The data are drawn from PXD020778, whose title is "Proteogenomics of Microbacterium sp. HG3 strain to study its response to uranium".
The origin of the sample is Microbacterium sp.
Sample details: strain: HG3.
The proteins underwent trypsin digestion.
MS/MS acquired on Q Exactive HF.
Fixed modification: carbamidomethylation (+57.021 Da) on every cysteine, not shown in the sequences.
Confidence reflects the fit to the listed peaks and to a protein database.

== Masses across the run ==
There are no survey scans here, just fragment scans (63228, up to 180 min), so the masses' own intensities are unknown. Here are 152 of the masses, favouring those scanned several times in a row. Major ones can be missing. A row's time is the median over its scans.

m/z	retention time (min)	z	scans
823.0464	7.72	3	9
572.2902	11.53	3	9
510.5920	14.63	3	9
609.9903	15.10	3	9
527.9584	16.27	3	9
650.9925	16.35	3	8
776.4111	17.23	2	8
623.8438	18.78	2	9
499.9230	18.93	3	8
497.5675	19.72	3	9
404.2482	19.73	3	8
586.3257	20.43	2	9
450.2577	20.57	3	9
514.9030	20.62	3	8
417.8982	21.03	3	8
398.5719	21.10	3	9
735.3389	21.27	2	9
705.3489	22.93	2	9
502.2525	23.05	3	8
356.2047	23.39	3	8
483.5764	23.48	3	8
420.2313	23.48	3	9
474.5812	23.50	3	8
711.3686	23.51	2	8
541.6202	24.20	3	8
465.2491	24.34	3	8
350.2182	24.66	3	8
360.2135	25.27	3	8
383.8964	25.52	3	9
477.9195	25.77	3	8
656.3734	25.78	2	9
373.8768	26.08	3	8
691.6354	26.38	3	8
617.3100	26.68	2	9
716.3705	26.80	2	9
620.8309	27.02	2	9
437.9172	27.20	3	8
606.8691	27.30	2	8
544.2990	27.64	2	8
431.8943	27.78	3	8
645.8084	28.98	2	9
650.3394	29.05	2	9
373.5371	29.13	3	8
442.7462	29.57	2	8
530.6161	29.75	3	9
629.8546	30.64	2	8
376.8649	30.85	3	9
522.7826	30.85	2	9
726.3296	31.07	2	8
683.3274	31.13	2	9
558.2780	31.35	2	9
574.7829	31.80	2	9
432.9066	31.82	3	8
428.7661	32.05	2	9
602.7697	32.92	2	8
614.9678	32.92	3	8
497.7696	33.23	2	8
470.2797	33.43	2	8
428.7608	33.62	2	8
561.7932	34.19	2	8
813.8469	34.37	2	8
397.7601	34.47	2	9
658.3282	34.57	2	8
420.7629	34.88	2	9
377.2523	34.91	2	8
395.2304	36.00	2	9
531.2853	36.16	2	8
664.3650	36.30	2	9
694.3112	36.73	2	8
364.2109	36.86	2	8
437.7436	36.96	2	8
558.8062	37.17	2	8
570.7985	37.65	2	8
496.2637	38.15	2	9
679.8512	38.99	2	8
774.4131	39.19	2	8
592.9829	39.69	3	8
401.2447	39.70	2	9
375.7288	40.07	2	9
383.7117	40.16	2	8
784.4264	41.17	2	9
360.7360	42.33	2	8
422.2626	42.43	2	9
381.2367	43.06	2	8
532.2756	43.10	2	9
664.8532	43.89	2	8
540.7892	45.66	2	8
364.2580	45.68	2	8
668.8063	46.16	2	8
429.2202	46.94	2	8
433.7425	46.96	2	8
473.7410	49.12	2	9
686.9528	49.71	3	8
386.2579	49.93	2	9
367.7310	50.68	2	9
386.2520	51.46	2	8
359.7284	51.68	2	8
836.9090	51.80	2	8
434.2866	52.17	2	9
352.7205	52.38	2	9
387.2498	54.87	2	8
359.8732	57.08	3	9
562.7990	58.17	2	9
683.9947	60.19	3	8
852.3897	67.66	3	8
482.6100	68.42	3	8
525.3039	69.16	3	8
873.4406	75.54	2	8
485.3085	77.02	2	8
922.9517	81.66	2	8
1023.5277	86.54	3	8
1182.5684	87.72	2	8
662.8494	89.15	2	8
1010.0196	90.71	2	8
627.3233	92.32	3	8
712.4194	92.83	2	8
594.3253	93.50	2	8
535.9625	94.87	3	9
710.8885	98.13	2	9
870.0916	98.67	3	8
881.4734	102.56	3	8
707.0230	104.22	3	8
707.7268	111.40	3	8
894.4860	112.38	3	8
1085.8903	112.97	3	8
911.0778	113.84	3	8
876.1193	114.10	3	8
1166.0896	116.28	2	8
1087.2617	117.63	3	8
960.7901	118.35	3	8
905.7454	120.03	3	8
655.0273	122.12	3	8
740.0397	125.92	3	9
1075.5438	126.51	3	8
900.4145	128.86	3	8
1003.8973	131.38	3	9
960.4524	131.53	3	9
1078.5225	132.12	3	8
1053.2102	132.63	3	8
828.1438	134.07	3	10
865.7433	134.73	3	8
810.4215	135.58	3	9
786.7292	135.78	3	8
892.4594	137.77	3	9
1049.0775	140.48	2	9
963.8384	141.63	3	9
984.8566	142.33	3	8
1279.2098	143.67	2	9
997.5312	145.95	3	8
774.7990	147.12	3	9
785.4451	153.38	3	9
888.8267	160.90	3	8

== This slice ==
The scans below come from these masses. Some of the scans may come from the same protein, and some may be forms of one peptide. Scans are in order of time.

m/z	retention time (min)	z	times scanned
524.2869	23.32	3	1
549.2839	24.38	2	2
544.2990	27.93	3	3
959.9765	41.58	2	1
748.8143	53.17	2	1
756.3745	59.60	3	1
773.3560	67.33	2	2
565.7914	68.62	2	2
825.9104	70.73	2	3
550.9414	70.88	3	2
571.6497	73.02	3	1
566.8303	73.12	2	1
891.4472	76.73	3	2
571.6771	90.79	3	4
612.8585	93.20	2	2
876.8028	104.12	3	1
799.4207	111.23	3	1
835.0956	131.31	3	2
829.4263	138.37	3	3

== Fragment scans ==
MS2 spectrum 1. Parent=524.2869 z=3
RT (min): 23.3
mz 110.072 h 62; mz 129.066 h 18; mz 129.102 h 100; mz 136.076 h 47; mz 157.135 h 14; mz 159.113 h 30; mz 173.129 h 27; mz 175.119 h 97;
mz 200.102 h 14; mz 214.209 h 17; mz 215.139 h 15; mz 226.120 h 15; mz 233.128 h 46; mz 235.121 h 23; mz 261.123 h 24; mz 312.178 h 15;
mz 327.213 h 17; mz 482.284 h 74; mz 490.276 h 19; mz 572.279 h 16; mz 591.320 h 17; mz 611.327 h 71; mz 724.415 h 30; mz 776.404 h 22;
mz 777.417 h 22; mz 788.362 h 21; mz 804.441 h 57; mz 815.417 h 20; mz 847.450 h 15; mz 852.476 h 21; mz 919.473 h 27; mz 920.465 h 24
Sequences that fit: {"RVAYTQGALEGLHR": "near certain"}
Fragment assignments:
y1 175.119
y2 312.178
y4 482.284
y5 611.327
y6 724.415
y8 852.476
b3 327.213
b4 490.276
b5 591.320
b7 776.404
b8 847.450
y4-NH3^2 233.128
int GA 129.066
immonium H 110.072
immonium Y 136.076

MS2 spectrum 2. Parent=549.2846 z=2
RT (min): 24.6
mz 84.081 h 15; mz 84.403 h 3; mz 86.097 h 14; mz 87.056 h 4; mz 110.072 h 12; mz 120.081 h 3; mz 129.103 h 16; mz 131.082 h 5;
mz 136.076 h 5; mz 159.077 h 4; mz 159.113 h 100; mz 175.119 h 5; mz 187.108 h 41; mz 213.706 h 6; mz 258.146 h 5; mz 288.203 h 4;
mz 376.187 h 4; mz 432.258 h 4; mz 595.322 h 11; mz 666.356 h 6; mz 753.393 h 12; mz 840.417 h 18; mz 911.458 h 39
Sequences that fit: {"SVASSAYSAVR": "near certain"}
From: MFS transporter (MTE01_20010, A0A4Y3QKX9, Microbacterium testaceum)
Fragment assignments:
y1 175.119
y4 432.258
y5 595.322
y6 666.356
y7 753.393
y8 840.417
y9 911.458
b2 187.108
b3 258.146
a2 159.113
int AS-CO 131.082
int AS 159.077
immonium Y 136.076

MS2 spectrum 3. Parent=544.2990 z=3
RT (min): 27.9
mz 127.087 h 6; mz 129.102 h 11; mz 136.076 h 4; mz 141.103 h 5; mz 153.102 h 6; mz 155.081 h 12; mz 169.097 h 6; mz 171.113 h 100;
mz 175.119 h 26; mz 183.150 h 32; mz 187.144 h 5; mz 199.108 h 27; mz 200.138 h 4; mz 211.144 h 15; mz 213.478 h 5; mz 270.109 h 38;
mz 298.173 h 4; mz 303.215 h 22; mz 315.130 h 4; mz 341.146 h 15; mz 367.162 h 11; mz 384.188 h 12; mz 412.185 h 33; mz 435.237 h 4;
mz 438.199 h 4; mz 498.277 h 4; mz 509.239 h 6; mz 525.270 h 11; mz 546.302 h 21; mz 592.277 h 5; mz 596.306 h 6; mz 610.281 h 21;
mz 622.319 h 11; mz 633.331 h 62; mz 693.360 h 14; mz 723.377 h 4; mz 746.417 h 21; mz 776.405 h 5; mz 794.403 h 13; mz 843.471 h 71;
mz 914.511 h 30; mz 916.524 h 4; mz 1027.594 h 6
Sequences that fit: {"VAPADAAVAYRQRSR": "toss-up"}
From: Pyridoxine 5'-phosphate oxidase (DC432_10490, A0A2T7WF52, Microbacterium testaceum), if the peptide is right
Fragment assignments:
y1 175.119
b2 171.113
b6 525.270
b7 596.306
b2-H2O 153.102
immonium Y 136.076

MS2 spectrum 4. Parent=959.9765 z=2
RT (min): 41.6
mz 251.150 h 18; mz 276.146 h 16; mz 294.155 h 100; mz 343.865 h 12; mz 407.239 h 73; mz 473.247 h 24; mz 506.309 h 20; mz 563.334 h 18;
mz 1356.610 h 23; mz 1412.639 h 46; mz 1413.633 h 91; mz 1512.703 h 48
Sequences that fit: {"GVHLVGPADGELAGGDSGPGR picked at isotope +1": "very likely"}
From: Coenzyme A biosynthesis bifunctional protein CoaBC (coaBC, A0AAD3X4M1, Microbacterium maritypicum)
Fragment assignments:
y5 473.247
y16 1412.639
b3 294.155
b4 407.239
b5 506.309
b6 563.334
b3-H2O 276.146
int HL 251.150
y16 isotope 1413.633

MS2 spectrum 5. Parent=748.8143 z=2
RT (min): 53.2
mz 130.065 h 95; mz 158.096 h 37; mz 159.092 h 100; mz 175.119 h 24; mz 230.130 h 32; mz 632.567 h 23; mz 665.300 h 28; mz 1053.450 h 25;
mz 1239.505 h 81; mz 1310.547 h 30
Sequences that fit: {"WAGEDSWMSSNAR": "very likely"}
Fragment assignments:
y1 175.119
y6 665.300
y9 1053.450
y11 1239.505
y12 1310.547
a2 230.130
immonium W 159.092

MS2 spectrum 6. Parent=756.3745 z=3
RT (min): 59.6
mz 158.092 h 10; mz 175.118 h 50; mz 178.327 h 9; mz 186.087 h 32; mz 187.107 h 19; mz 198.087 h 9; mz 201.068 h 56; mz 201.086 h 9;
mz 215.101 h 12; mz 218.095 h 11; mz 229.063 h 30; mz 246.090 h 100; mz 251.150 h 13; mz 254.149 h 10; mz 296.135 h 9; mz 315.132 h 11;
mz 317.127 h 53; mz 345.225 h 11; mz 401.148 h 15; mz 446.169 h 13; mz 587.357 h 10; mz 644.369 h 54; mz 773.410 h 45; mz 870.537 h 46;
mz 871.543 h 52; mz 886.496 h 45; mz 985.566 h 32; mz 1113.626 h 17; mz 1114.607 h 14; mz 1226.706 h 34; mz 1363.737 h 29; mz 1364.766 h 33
Sequences that fit: {"MNAEYSAHHLQVLEGLEAVR": "very likely"}
From: DNA topoisomerase (ATP-hydrolyzing) (MLI01_19720, A0A4Y4BAE8, Microbacterium maritypicum)
Fragment assignments:
y1 175.118
y3 345.225
y6 644.369
y7 773.410
y8 886.496
y9 985.566
y10 1113.626
y11 1226.706
b2 246.090
b3 317.127
b4 446.169
y1-NH3 158.092
b2-NH3 229.063
a2 218.095
int NA 186.087
int AE 201.086
int HL 251.150
int SAH 296.135
int NAE 315.132

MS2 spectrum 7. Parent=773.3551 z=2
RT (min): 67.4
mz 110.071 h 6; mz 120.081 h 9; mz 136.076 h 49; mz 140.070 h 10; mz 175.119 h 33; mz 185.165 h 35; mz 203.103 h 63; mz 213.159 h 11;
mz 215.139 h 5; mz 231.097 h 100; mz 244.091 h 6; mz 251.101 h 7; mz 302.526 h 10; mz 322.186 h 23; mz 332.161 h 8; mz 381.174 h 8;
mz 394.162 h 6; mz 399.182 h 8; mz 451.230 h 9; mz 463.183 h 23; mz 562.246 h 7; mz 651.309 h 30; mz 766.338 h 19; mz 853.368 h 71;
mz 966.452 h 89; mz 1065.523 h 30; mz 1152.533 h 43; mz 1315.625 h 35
Sequences that fit: {"TEYSVISDAEEFR": "near certain"}
From: HRDC domain-containing protein (PWF71_07785, A0AAJ5VE20, Microbacterium maritypicum)
Fragment assignments:
y1 175.119
y2 322.186
y3 451.230
y5 651.309
y6 766.338
y7 853.368
y9 1065.523
y11 1315.625
b2 231.097
b3 394.162
b9 966.452
b4-H2O 463.183
b5-H2O 562.246
a2 203.103
int VI-CO 185.165
int VI 213.159
int YS 251.101
immonium F 120.081
immonium Y 136.076

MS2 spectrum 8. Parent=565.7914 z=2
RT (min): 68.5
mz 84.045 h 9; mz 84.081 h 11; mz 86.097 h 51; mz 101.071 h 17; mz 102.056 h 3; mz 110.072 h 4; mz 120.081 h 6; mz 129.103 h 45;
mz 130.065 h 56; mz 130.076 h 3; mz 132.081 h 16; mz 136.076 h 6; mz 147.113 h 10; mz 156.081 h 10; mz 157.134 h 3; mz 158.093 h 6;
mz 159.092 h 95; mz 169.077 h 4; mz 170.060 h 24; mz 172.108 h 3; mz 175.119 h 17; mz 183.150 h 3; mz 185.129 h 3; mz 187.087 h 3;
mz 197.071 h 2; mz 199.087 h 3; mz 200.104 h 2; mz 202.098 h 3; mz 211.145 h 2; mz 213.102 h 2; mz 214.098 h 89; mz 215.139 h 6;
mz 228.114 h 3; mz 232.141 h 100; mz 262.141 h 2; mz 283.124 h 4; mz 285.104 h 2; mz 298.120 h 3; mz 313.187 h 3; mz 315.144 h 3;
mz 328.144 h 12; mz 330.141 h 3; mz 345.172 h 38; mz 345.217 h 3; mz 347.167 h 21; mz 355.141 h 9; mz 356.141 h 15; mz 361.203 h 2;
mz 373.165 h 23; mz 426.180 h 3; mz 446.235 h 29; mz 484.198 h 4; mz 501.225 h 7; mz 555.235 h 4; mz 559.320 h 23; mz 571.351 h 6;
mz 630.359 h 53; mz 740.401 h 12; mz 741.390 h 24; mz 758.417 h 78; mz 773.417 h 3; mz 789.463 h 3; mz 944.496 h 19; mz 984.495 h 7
Sequences that fit: {"WWQAIVDGR": "near certain"}
From: HRDC domain-containing protein (PWF71_07785, A0AAJ5VE20, Microbacterium maritypicum)
Fragment assignments:
y1 175.119
y2 232.141
y3 347.167
y4 446.235
y5 559.320
y6 630.359
y7 758.417
y8 944.496
b2 373.165
b3 501.225
y1-NH3 158.093
y3-NH3 330.141
y7-H2O 740.401
y7-NH3 741.390
b3-NH3 484.198
b4-NH3 555.235
a2 345.172
int AI-CO 157.134
int QA-CO 172.108
int AI 185.129
int QA 200.104
int QAI 313.187
int WQ 315.144
immonium Q-NH3 84.045
immonium L/I 86.097
immonium Q 101.071
immonium W 159.092

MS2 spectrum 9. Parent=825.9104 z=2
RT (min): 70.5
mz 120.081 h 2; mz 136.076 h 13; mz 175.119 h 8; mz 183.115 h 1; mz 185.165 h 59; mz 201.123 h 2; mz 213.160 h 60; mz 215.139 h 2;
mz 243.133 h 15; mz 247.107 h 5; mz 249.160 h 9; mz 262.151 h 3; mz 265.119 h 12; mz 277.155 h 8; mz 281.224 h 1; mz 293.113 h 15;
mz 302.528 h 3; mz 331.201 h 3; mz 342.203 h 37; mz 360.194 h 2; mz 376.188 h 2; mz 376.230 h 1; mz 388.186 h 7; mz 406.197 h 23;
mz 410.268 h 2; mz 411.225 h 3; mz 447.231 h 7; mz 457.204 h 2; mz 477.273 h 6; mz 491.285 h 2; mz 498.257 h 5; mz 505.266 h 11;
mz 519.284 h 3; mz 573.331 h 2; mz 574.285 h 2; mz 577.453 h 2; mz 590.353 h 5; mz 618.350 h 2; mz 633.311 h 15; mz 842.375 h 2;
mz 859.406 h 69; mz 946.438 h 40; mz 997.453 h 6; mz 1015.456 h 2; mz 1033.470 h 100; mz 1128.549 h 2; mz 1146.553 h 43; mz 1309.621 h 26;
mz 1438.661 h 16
Sequences that fit: {"VLEYLSSPEWANSR": "near certain"}
Fragment assignments:
y1 175.119
y2 262.151
y4 447.231
y5 633.311
y7 859.406
y8 946.438
y9 1033.470
y10 1146.553
y11 1309.621
y12 1438.661
b2 213.160
b3 342.203
b4 505.266
b5 618.350
y7-NH3 842.375
y9-H2O 1015.456
y10-H2O 1128.549
a2 185.165
a4 477.273
a5 590.353
int LS-H2O 183.115
int LS 201.123
int LE-CO 215.139
int LE 243.133
int YL-CO 249.160
int EY-CO 265.119
int YL 277.155
int EY 293.113
int LEY-H2O 388.186
int LEY 406.197
int LEYL 519.284
immonium Y 136.076

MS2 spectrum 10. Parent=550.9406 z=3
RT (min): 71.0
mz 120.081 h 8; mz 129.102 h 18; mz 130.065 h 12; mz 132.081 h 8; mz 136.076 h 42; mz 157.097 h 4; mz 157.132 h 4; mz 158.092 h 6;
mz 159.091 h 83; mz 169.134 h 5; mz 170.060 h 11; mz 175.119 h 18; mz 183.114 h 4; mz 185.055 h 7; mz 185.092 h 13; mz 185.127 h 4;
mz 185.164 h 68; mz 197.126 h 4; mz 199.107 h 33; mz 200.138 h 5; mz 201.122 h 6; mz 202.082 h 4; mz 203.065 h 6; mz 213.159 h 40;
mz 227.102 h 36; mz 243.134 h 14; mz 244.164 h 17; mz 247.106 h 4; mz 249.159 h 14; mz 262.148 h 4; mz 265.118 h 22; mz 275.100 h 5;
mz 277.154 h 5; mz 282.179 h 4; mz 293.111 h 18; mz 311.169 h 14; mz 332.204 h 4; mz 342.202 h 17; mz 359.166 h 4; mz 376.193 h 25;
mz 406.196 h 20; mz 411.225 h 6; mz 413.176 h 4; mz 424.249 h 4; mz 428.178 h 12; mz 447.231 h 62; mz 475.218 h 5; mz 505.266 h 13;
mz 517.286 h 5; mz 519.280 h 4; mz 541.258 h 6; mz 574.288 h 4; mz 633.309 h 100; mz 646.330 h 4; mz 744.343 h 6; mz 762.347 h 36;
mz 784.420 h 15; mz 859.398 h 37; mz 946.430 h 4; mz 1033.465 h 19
Same neutral mass as scan 9, in a different charge state and at about the same time. Shared peaks include scan 9's b4, y1, y2, y4, y5, y7, y8 and y9.
Sequences that fit: {"VLEYLSSPEWANSR": "near certain"}
Fragment assignments:
y1 175.119
y2 262.148
y3 376.193
y4 447.231
y5 633.309
y6 762.347
y7 859.398
y8 946.430
y9 1033.465
b2 213.159
b3 342.202
b4 505.266
y1-NH3 158.092
y3-NH3 359.166
y6-H2O 744.343
a2 185.164
int SP-CO 157.097
int LS-H2O 183.114
int SP 185.092
int PE-CO 199.107
int LS 201.122
int NS 202.082
int PE 227.102
int LE 243.134
int YL-CO 249.159
int EY-CO 265.118
int EY-H2O 275.100
int YL 277.154
int EY 293.111
int LEY 406.196
int LEYL 519.280
immonium Y 136.076
immonium W 159.091

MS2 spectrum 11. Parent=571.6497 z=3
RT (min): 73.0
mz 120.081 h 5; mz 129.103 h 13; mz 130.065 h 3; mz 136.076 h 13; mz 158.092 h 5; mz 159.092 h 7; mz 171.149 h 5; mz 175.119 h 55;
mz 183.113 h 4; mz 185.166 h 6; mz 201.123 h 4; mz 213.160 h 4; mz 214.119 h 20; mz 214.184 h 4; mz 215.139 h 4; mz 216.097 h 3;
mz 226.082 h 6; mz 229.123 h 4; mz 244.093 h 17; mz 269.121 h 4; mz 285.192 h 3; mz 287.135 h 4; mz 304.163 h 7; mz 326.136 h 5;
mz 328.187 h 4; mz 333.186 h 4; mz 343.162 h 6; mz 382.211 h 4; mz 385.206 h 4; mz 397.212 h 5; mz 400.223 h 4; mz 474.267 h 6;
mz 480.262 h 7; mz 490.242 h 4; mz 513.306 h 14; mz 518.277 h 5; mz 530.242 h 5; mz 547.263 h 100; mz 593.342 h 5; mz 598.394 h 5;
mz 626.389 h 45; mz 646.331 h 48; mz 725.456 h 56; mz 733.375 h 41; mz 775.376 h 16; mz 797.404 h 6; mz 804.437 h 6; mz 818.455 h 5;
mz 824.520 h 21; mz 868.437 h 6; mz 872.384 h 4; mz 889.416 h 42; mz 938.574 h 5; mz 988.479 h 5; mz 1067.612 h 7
Sequences that fit: {"KGVDLLVVNEVGWER": "near certain"}
From: Coenzyme A biosynthesis bifunctional protein CoaBC (coaBC, A0AAD3X4M1, Microbacterium maritypicum)
Fragment assignments:
y1 175.119
y2 304.163
y3 490.242
y4 547.263
y5 646.331
y6 775.376
y7 889.416
y8 988.479
b3 285.192
b4 400.223
b5 513.306
b6 626.389
b7 725.456
b8 824.520
b9 938.574
b10 1067.612
y1-NH3 158.092
y2-NH3 287.135
y4-NH3 530.242
y7-NH3 872.384
b4-H2O 382.211
a6 598.394
int LV-CO 185.166
int LV 213.160
int VN 214.119
int NE-CO 216.097
int NE-H2O 226.082
int NE 244.093
int VDL 328.187
int VNE 343.162
int GVDL 385.206
immonium W 159.092
Looks chimeric with: RVFDTNLAGM[+15.9949]LFSAR (3+), giving y3 333.186, b4 518.277, y5 593.342, y7 797.404, y8 868.437

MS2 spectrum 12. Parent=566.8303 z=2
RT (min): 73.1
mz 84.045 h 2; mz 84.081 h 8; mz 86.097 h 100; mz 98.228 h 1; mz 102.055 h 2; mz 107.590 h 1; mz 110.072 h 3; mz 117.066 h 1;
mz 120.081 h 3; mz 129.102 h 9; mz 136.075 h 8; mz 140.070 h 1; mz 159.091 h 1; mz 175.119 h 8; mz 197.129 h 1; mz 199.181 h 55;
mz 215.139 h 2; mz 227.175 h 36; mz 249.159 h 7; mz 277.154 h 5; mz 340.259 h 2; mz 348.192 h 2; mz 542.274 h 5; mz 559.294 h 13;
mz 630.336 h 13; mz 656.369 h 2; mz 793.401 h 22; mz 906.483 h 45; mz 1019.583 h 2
Sequences that fit: {"IILYAPTWR": "near certain"}
Fragment assignments:
y1 175.119
y4 559.294
y5 630.336
y6 793.401
y7 906.483
b2 227.175
b3 340.259
y4-NH3 542.274
a2 199.181
int LY-CO 249.159
int LY 277.154
int LYA 348.192
immonium L/I 86.097
immonium Y 136.075
immonium W 159.091

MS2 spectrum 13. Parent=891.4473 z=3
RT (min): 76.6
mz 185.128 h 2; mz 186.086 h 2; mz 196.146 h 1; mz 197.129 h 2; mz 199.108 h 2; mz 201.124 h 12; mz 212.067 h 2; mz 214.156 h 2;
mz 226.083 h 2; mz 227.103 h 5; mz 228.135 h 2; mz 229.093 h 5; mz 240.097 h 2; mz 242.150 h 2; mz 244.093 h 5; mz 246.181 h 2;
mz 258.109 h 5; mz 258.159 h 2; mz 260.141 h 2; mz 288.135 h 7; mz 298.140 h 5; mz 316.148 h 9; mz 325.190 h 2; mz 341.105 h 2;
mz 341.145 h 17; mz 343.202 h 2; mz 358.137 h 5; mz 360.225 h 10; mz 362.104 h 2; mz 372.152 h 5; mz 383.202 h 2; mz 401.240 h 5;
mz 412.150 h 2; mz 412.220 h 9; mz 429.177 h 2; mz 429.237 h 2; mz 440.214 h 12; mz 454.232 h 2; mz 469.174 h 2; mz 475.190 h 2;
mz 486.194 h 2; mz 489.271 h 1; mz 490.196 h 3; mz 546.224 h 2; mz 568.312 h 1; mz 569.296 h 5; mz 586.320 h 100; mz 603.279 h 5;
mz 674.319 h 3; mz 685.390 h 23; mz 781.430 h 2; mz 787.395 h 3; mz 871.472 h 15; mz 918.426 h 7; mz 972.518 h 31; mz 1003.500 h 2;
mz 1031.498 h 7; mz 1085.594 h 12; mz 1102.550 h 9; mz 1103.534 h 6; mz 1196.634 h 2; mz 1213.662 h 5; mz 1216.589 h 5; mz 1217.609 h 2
Sequences that fit: {"VTDIKDDMLANNEQITWVPENVK": "near certain"}
Fragment assignments:
y2 246.181
y3 360.225
y4 489.271
y5 586.320
y6 685.390
y6^2 343.202
y7 871.472
y8 972.518
y9 1085.594
y10 1213.662
b2 201.124
b3 316.148
b4 429.237
b7 787.395
b8 918.426
b9 1031.498
b10 1102.550
b11 1216.589
y5-H2O 568.312
y5-NH3 569.296
y10-NH3 1196.634
b3-H2O 298.140
a4 401.240
int LA 185.128
int AN 186.086
int VP 197.129
int PE-CO 199.108
int QI-CO 214.156
int NE-H2O 226.083
int PE 227.103
int NN 229.093
int EQ-H2O 240.097
int QI 242.150
int NE 244.093
int EQ 258.109
int TW-CO 260.141
int TW 288.135
int PEN 341.145
int NNE 358.137
int DDM 362.104
int NEQ 372.152
int ANNE 429.177
int VPEN 440.214
int DDML 475.190
int NNEQ 486.194
int KDDM 490.196

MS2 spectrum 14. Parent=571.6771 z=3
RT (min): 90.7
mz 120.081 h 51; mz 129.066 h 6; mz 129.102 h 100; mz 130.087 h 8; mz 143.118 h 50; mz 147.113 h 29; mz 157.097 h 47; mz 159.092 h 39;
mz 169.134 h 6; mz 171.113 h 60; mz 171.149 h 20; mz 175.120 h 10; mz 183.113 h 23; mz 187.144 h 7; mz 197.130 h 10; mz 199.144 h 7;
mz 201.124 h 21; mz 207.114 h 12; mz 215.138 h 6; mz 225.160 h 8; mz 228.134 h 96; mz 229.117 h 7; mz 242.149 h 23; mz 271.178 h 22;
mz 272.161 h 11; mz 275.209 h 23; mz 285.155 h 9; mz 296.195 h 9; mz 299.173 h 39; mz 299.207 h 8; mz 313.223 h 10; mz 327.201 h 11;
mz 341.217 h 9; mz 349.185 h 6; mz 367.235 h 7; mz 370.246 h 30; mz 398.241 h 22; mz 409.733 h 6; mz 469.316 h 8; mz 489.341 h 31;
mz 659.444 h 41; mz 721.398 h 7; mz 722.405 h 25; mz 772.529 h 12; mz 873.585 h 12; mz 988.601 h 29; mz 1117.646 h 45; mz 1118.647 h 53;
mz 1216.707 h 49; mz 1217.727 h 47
Sequences that fit: {"VGLGAVVEDTLGITLKK": "near certain"}
From: HRDC domain-containing protein (PWF71_07785, A0AAJ5VE20, Microbacterium maritypicum)
Fragment assignments:
y1 147.113
y2 275.209
y4 489.341
y6 659.444
y7 772.529
y8 873.585
y9 988.601
y10 1117.646
y11 1216.707
b2 157.097
b4 327.201
b5 398.241
y1-NH3 130.087
a2 129.102
a4 299.207
a5 370.246
int GLG 228.134
int LGA 242.149
int TLG 272.161
int GLGA 299.173
int LGAV 341.217
y10 isotope 1118.647

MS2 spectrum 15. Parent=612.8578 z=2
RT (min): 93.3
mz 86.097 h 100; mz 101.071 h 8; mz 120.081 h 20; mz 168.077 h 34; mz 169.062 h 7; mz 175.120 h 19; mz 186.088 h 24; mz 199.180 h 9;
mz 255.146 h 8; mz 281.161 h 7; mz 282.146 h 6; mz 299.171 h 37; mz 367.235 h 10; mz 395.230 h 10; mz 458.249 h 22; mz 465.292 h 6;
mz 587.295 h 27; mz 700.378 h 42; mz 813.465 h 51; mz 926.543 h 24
Sequences that fit: {"QGLILIEWPR": "near certain"}
From: Lipoprotein (PWF71_09485, A0AAJ5SEH1, Microbacterium maritypicum)
Fragment assignments:
y1 175.120
y3 458.249
y4 587.295
y5 700.378
y6 813.465
y7 926.543
b2 186.088
b3 299.171
y2-NH3 255.146
b2-H2O 168.077
b2-NH3 169.062
b3-H2O 281.161
b3-NH3 282.146
b4-NH3 395.230
a1 101.071
immonium L/I 86.097

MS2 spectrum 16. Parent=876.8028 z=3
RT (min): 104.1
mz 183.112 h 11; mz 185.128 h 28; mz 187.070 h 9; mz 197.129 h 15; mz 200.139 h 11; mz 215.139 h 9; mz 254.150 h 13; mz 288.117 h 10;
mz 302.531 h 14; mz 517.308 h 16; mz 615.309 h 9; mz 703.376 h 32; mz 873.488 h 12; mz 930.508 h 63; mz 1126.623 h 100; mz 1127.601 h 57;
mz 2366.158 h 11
Sequences that fit: {"ALEATFVELGITGEAPVGGLGETAVAR": "toss-up"}
Fragment assignments:
y5 517.308
y7 703.376
y9 873.488
y10 930.508
y12 1126.623
b2 185.128
b6-H2O 615.309
int GE 187.070
int PV 197.129
int IT 215.139
int PVG 254.150
int TGE 288.117

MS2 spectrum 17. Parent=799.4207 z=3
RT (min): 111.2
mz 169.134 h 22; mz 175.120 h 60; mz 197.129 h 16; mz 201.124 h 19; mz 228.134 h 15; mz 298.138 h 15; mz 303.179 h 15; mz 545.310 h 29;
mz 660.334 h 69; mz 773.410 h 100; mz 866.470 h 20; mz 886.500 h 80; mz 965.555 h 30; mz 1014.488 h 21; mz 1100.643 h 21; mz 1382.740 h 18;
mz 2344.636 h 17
Sequences that fit: {"ADPVGFVEQAPNATLLIDELQR": "very likely"}
Fragment assignments:
y1 175.120
y2 303.179
y4 545.310
y5 660.334
y6 773.410
y7 886.500
y9 1100.643
y12 1382.740
b10 1014.488
int PV-CO 169.134
int PV 197.129

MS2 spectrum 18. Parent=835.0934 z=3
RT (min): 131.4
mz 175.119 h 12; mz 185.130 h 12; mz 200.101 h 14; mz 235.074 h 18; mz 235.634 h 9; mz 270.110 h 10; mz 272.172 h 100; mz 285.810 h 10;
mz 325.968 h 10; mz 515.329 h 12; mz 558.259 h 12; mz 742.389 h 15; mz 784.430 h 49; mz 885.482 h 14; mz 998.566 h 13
Sequences that fit: {"M[+15.9949]SEPEEIFAAAQALLTPGDLAGVR picked at isotope +1": "very likely"}
From: Coenzyme A biosynthesis bifunctional protein CoaBC (coaBC, A0AAD3X4M1, Microbacterium maritypicum)
Fragment assignments:
y1 175.119
y5 515.329
y8 784.430
y9 885.482
y10 998.566
b2 235.074
int PGD 270.110

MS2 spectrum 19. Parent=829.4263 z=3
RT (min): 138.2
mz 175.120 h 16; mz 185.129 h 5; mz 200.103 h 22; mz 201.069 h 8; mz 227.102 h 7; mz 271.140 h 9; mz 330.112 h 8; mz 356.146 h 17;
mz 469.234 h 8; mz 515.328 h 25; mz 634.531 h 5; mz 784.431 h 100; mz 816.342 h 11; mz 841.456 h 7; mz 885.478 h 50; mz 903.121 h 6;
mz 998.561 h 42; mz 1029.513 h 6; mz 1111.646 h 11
Sequences that fit: {"MSEPEEIFAAAQALLTPGDLAGVR": "very likely"}
From: Coenzyme A biosynthesis bifunctional protein CoaBC (coaBC, A0AAD3X4M1, Microbacterium maritypicum)
Fragment assignments:
y1 175.120
y5 515.328
y8 784.431
y9 885.478
y10 998.561
y11 1111.646
b7 816.342
b2-H2O 201.069
b3-H2O 330.112
int AL 185.129
int AQ 200.103
int EP 227.102
int AAQ 271.140
int EPE 356.146

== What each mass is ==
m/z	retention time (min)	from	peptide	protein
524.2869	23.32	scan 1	RVAYTQGALEGLHR	-
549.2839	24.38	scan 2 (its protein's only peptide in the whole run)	SVASSAYSAVR	MFS transporter (A0A4Y3QKX9) (rests on one peptide)
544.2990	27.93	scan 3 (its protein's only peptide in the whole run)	VAPADAAVAYRQRSR (uncertain)	Pyridoxine 5'-phosphate oxidase (A0A2T7WF52), if the peptide is right (rests on one peptide)
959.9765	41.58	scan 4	GVHLVGPADGELAGGDSGPGR picked at isotope +1	coaBC
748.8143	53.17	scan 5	WAGEDSWMSSNAR	-
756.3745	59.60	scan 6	MNAEYSAHHLQVLEGLEAVR	DNA topoisomerase (ATP-hydrolyzing) (A0A4Y4BAE8)
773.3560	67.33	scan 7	TEYSVISDAEEFR	HRDC domain-containing protein (A0AAJ5VE20)
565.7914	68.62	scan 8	WWQAIVDGR	HRDC domain-containing protein (A0AAJ5VE20)
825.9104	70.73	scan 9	VLEYLSSPEWANSR	-
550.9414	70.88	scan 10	VLEYLSSPEWANSR	-
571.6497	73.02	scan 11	KGVDLLVVNEVGWER	coaBC
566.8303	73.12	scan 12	IILYAPTWR	-
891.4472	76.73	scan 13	VTDIKDDMLANNEQITWVPENVK	-
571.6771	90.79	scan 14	VGLGAVVEDTLGITLKK	HRDC domain-containing protein (A0AAJ5VE20)
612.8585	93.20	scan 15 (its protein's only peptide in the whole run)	QGLILIEWPR	Lipoprotein (A0AAJ5SEH1) (rests on one peptide)
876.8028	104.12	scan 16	ALEATFVELGITGEAPVGGLGETAVAR (uncertain)	-
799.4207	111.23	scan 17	ADPVGFVEQAPNATLLIDELQR	-
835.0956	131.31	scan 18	M[+15.9949]SEPEEIFAAAQALLTPGDLAGVR picked at isotope +1	coaBC
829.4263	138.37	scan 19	MSEPEEIFAAAQALLTPGDLAGVR	coaBC

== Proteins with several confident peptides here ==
- Scans 4, 11, 18 and 19: 3 peptides of Coenzyme A biosynthesis bifunctional protein CoaBC (coaBC, A0AAD3X4M1, Microbacterium maritypicum). These scans cover residues 145-189 and 351-365 of its 444 residues.
- Scans 7, 8 and 14: 3 peptides of HRDC domain-containing protein (PWF71_07785, A0AAJ5VE20, Microbacterium maritypicum). These scans cover residues 2-14, 115-131 and 275-283 of its 397 residues.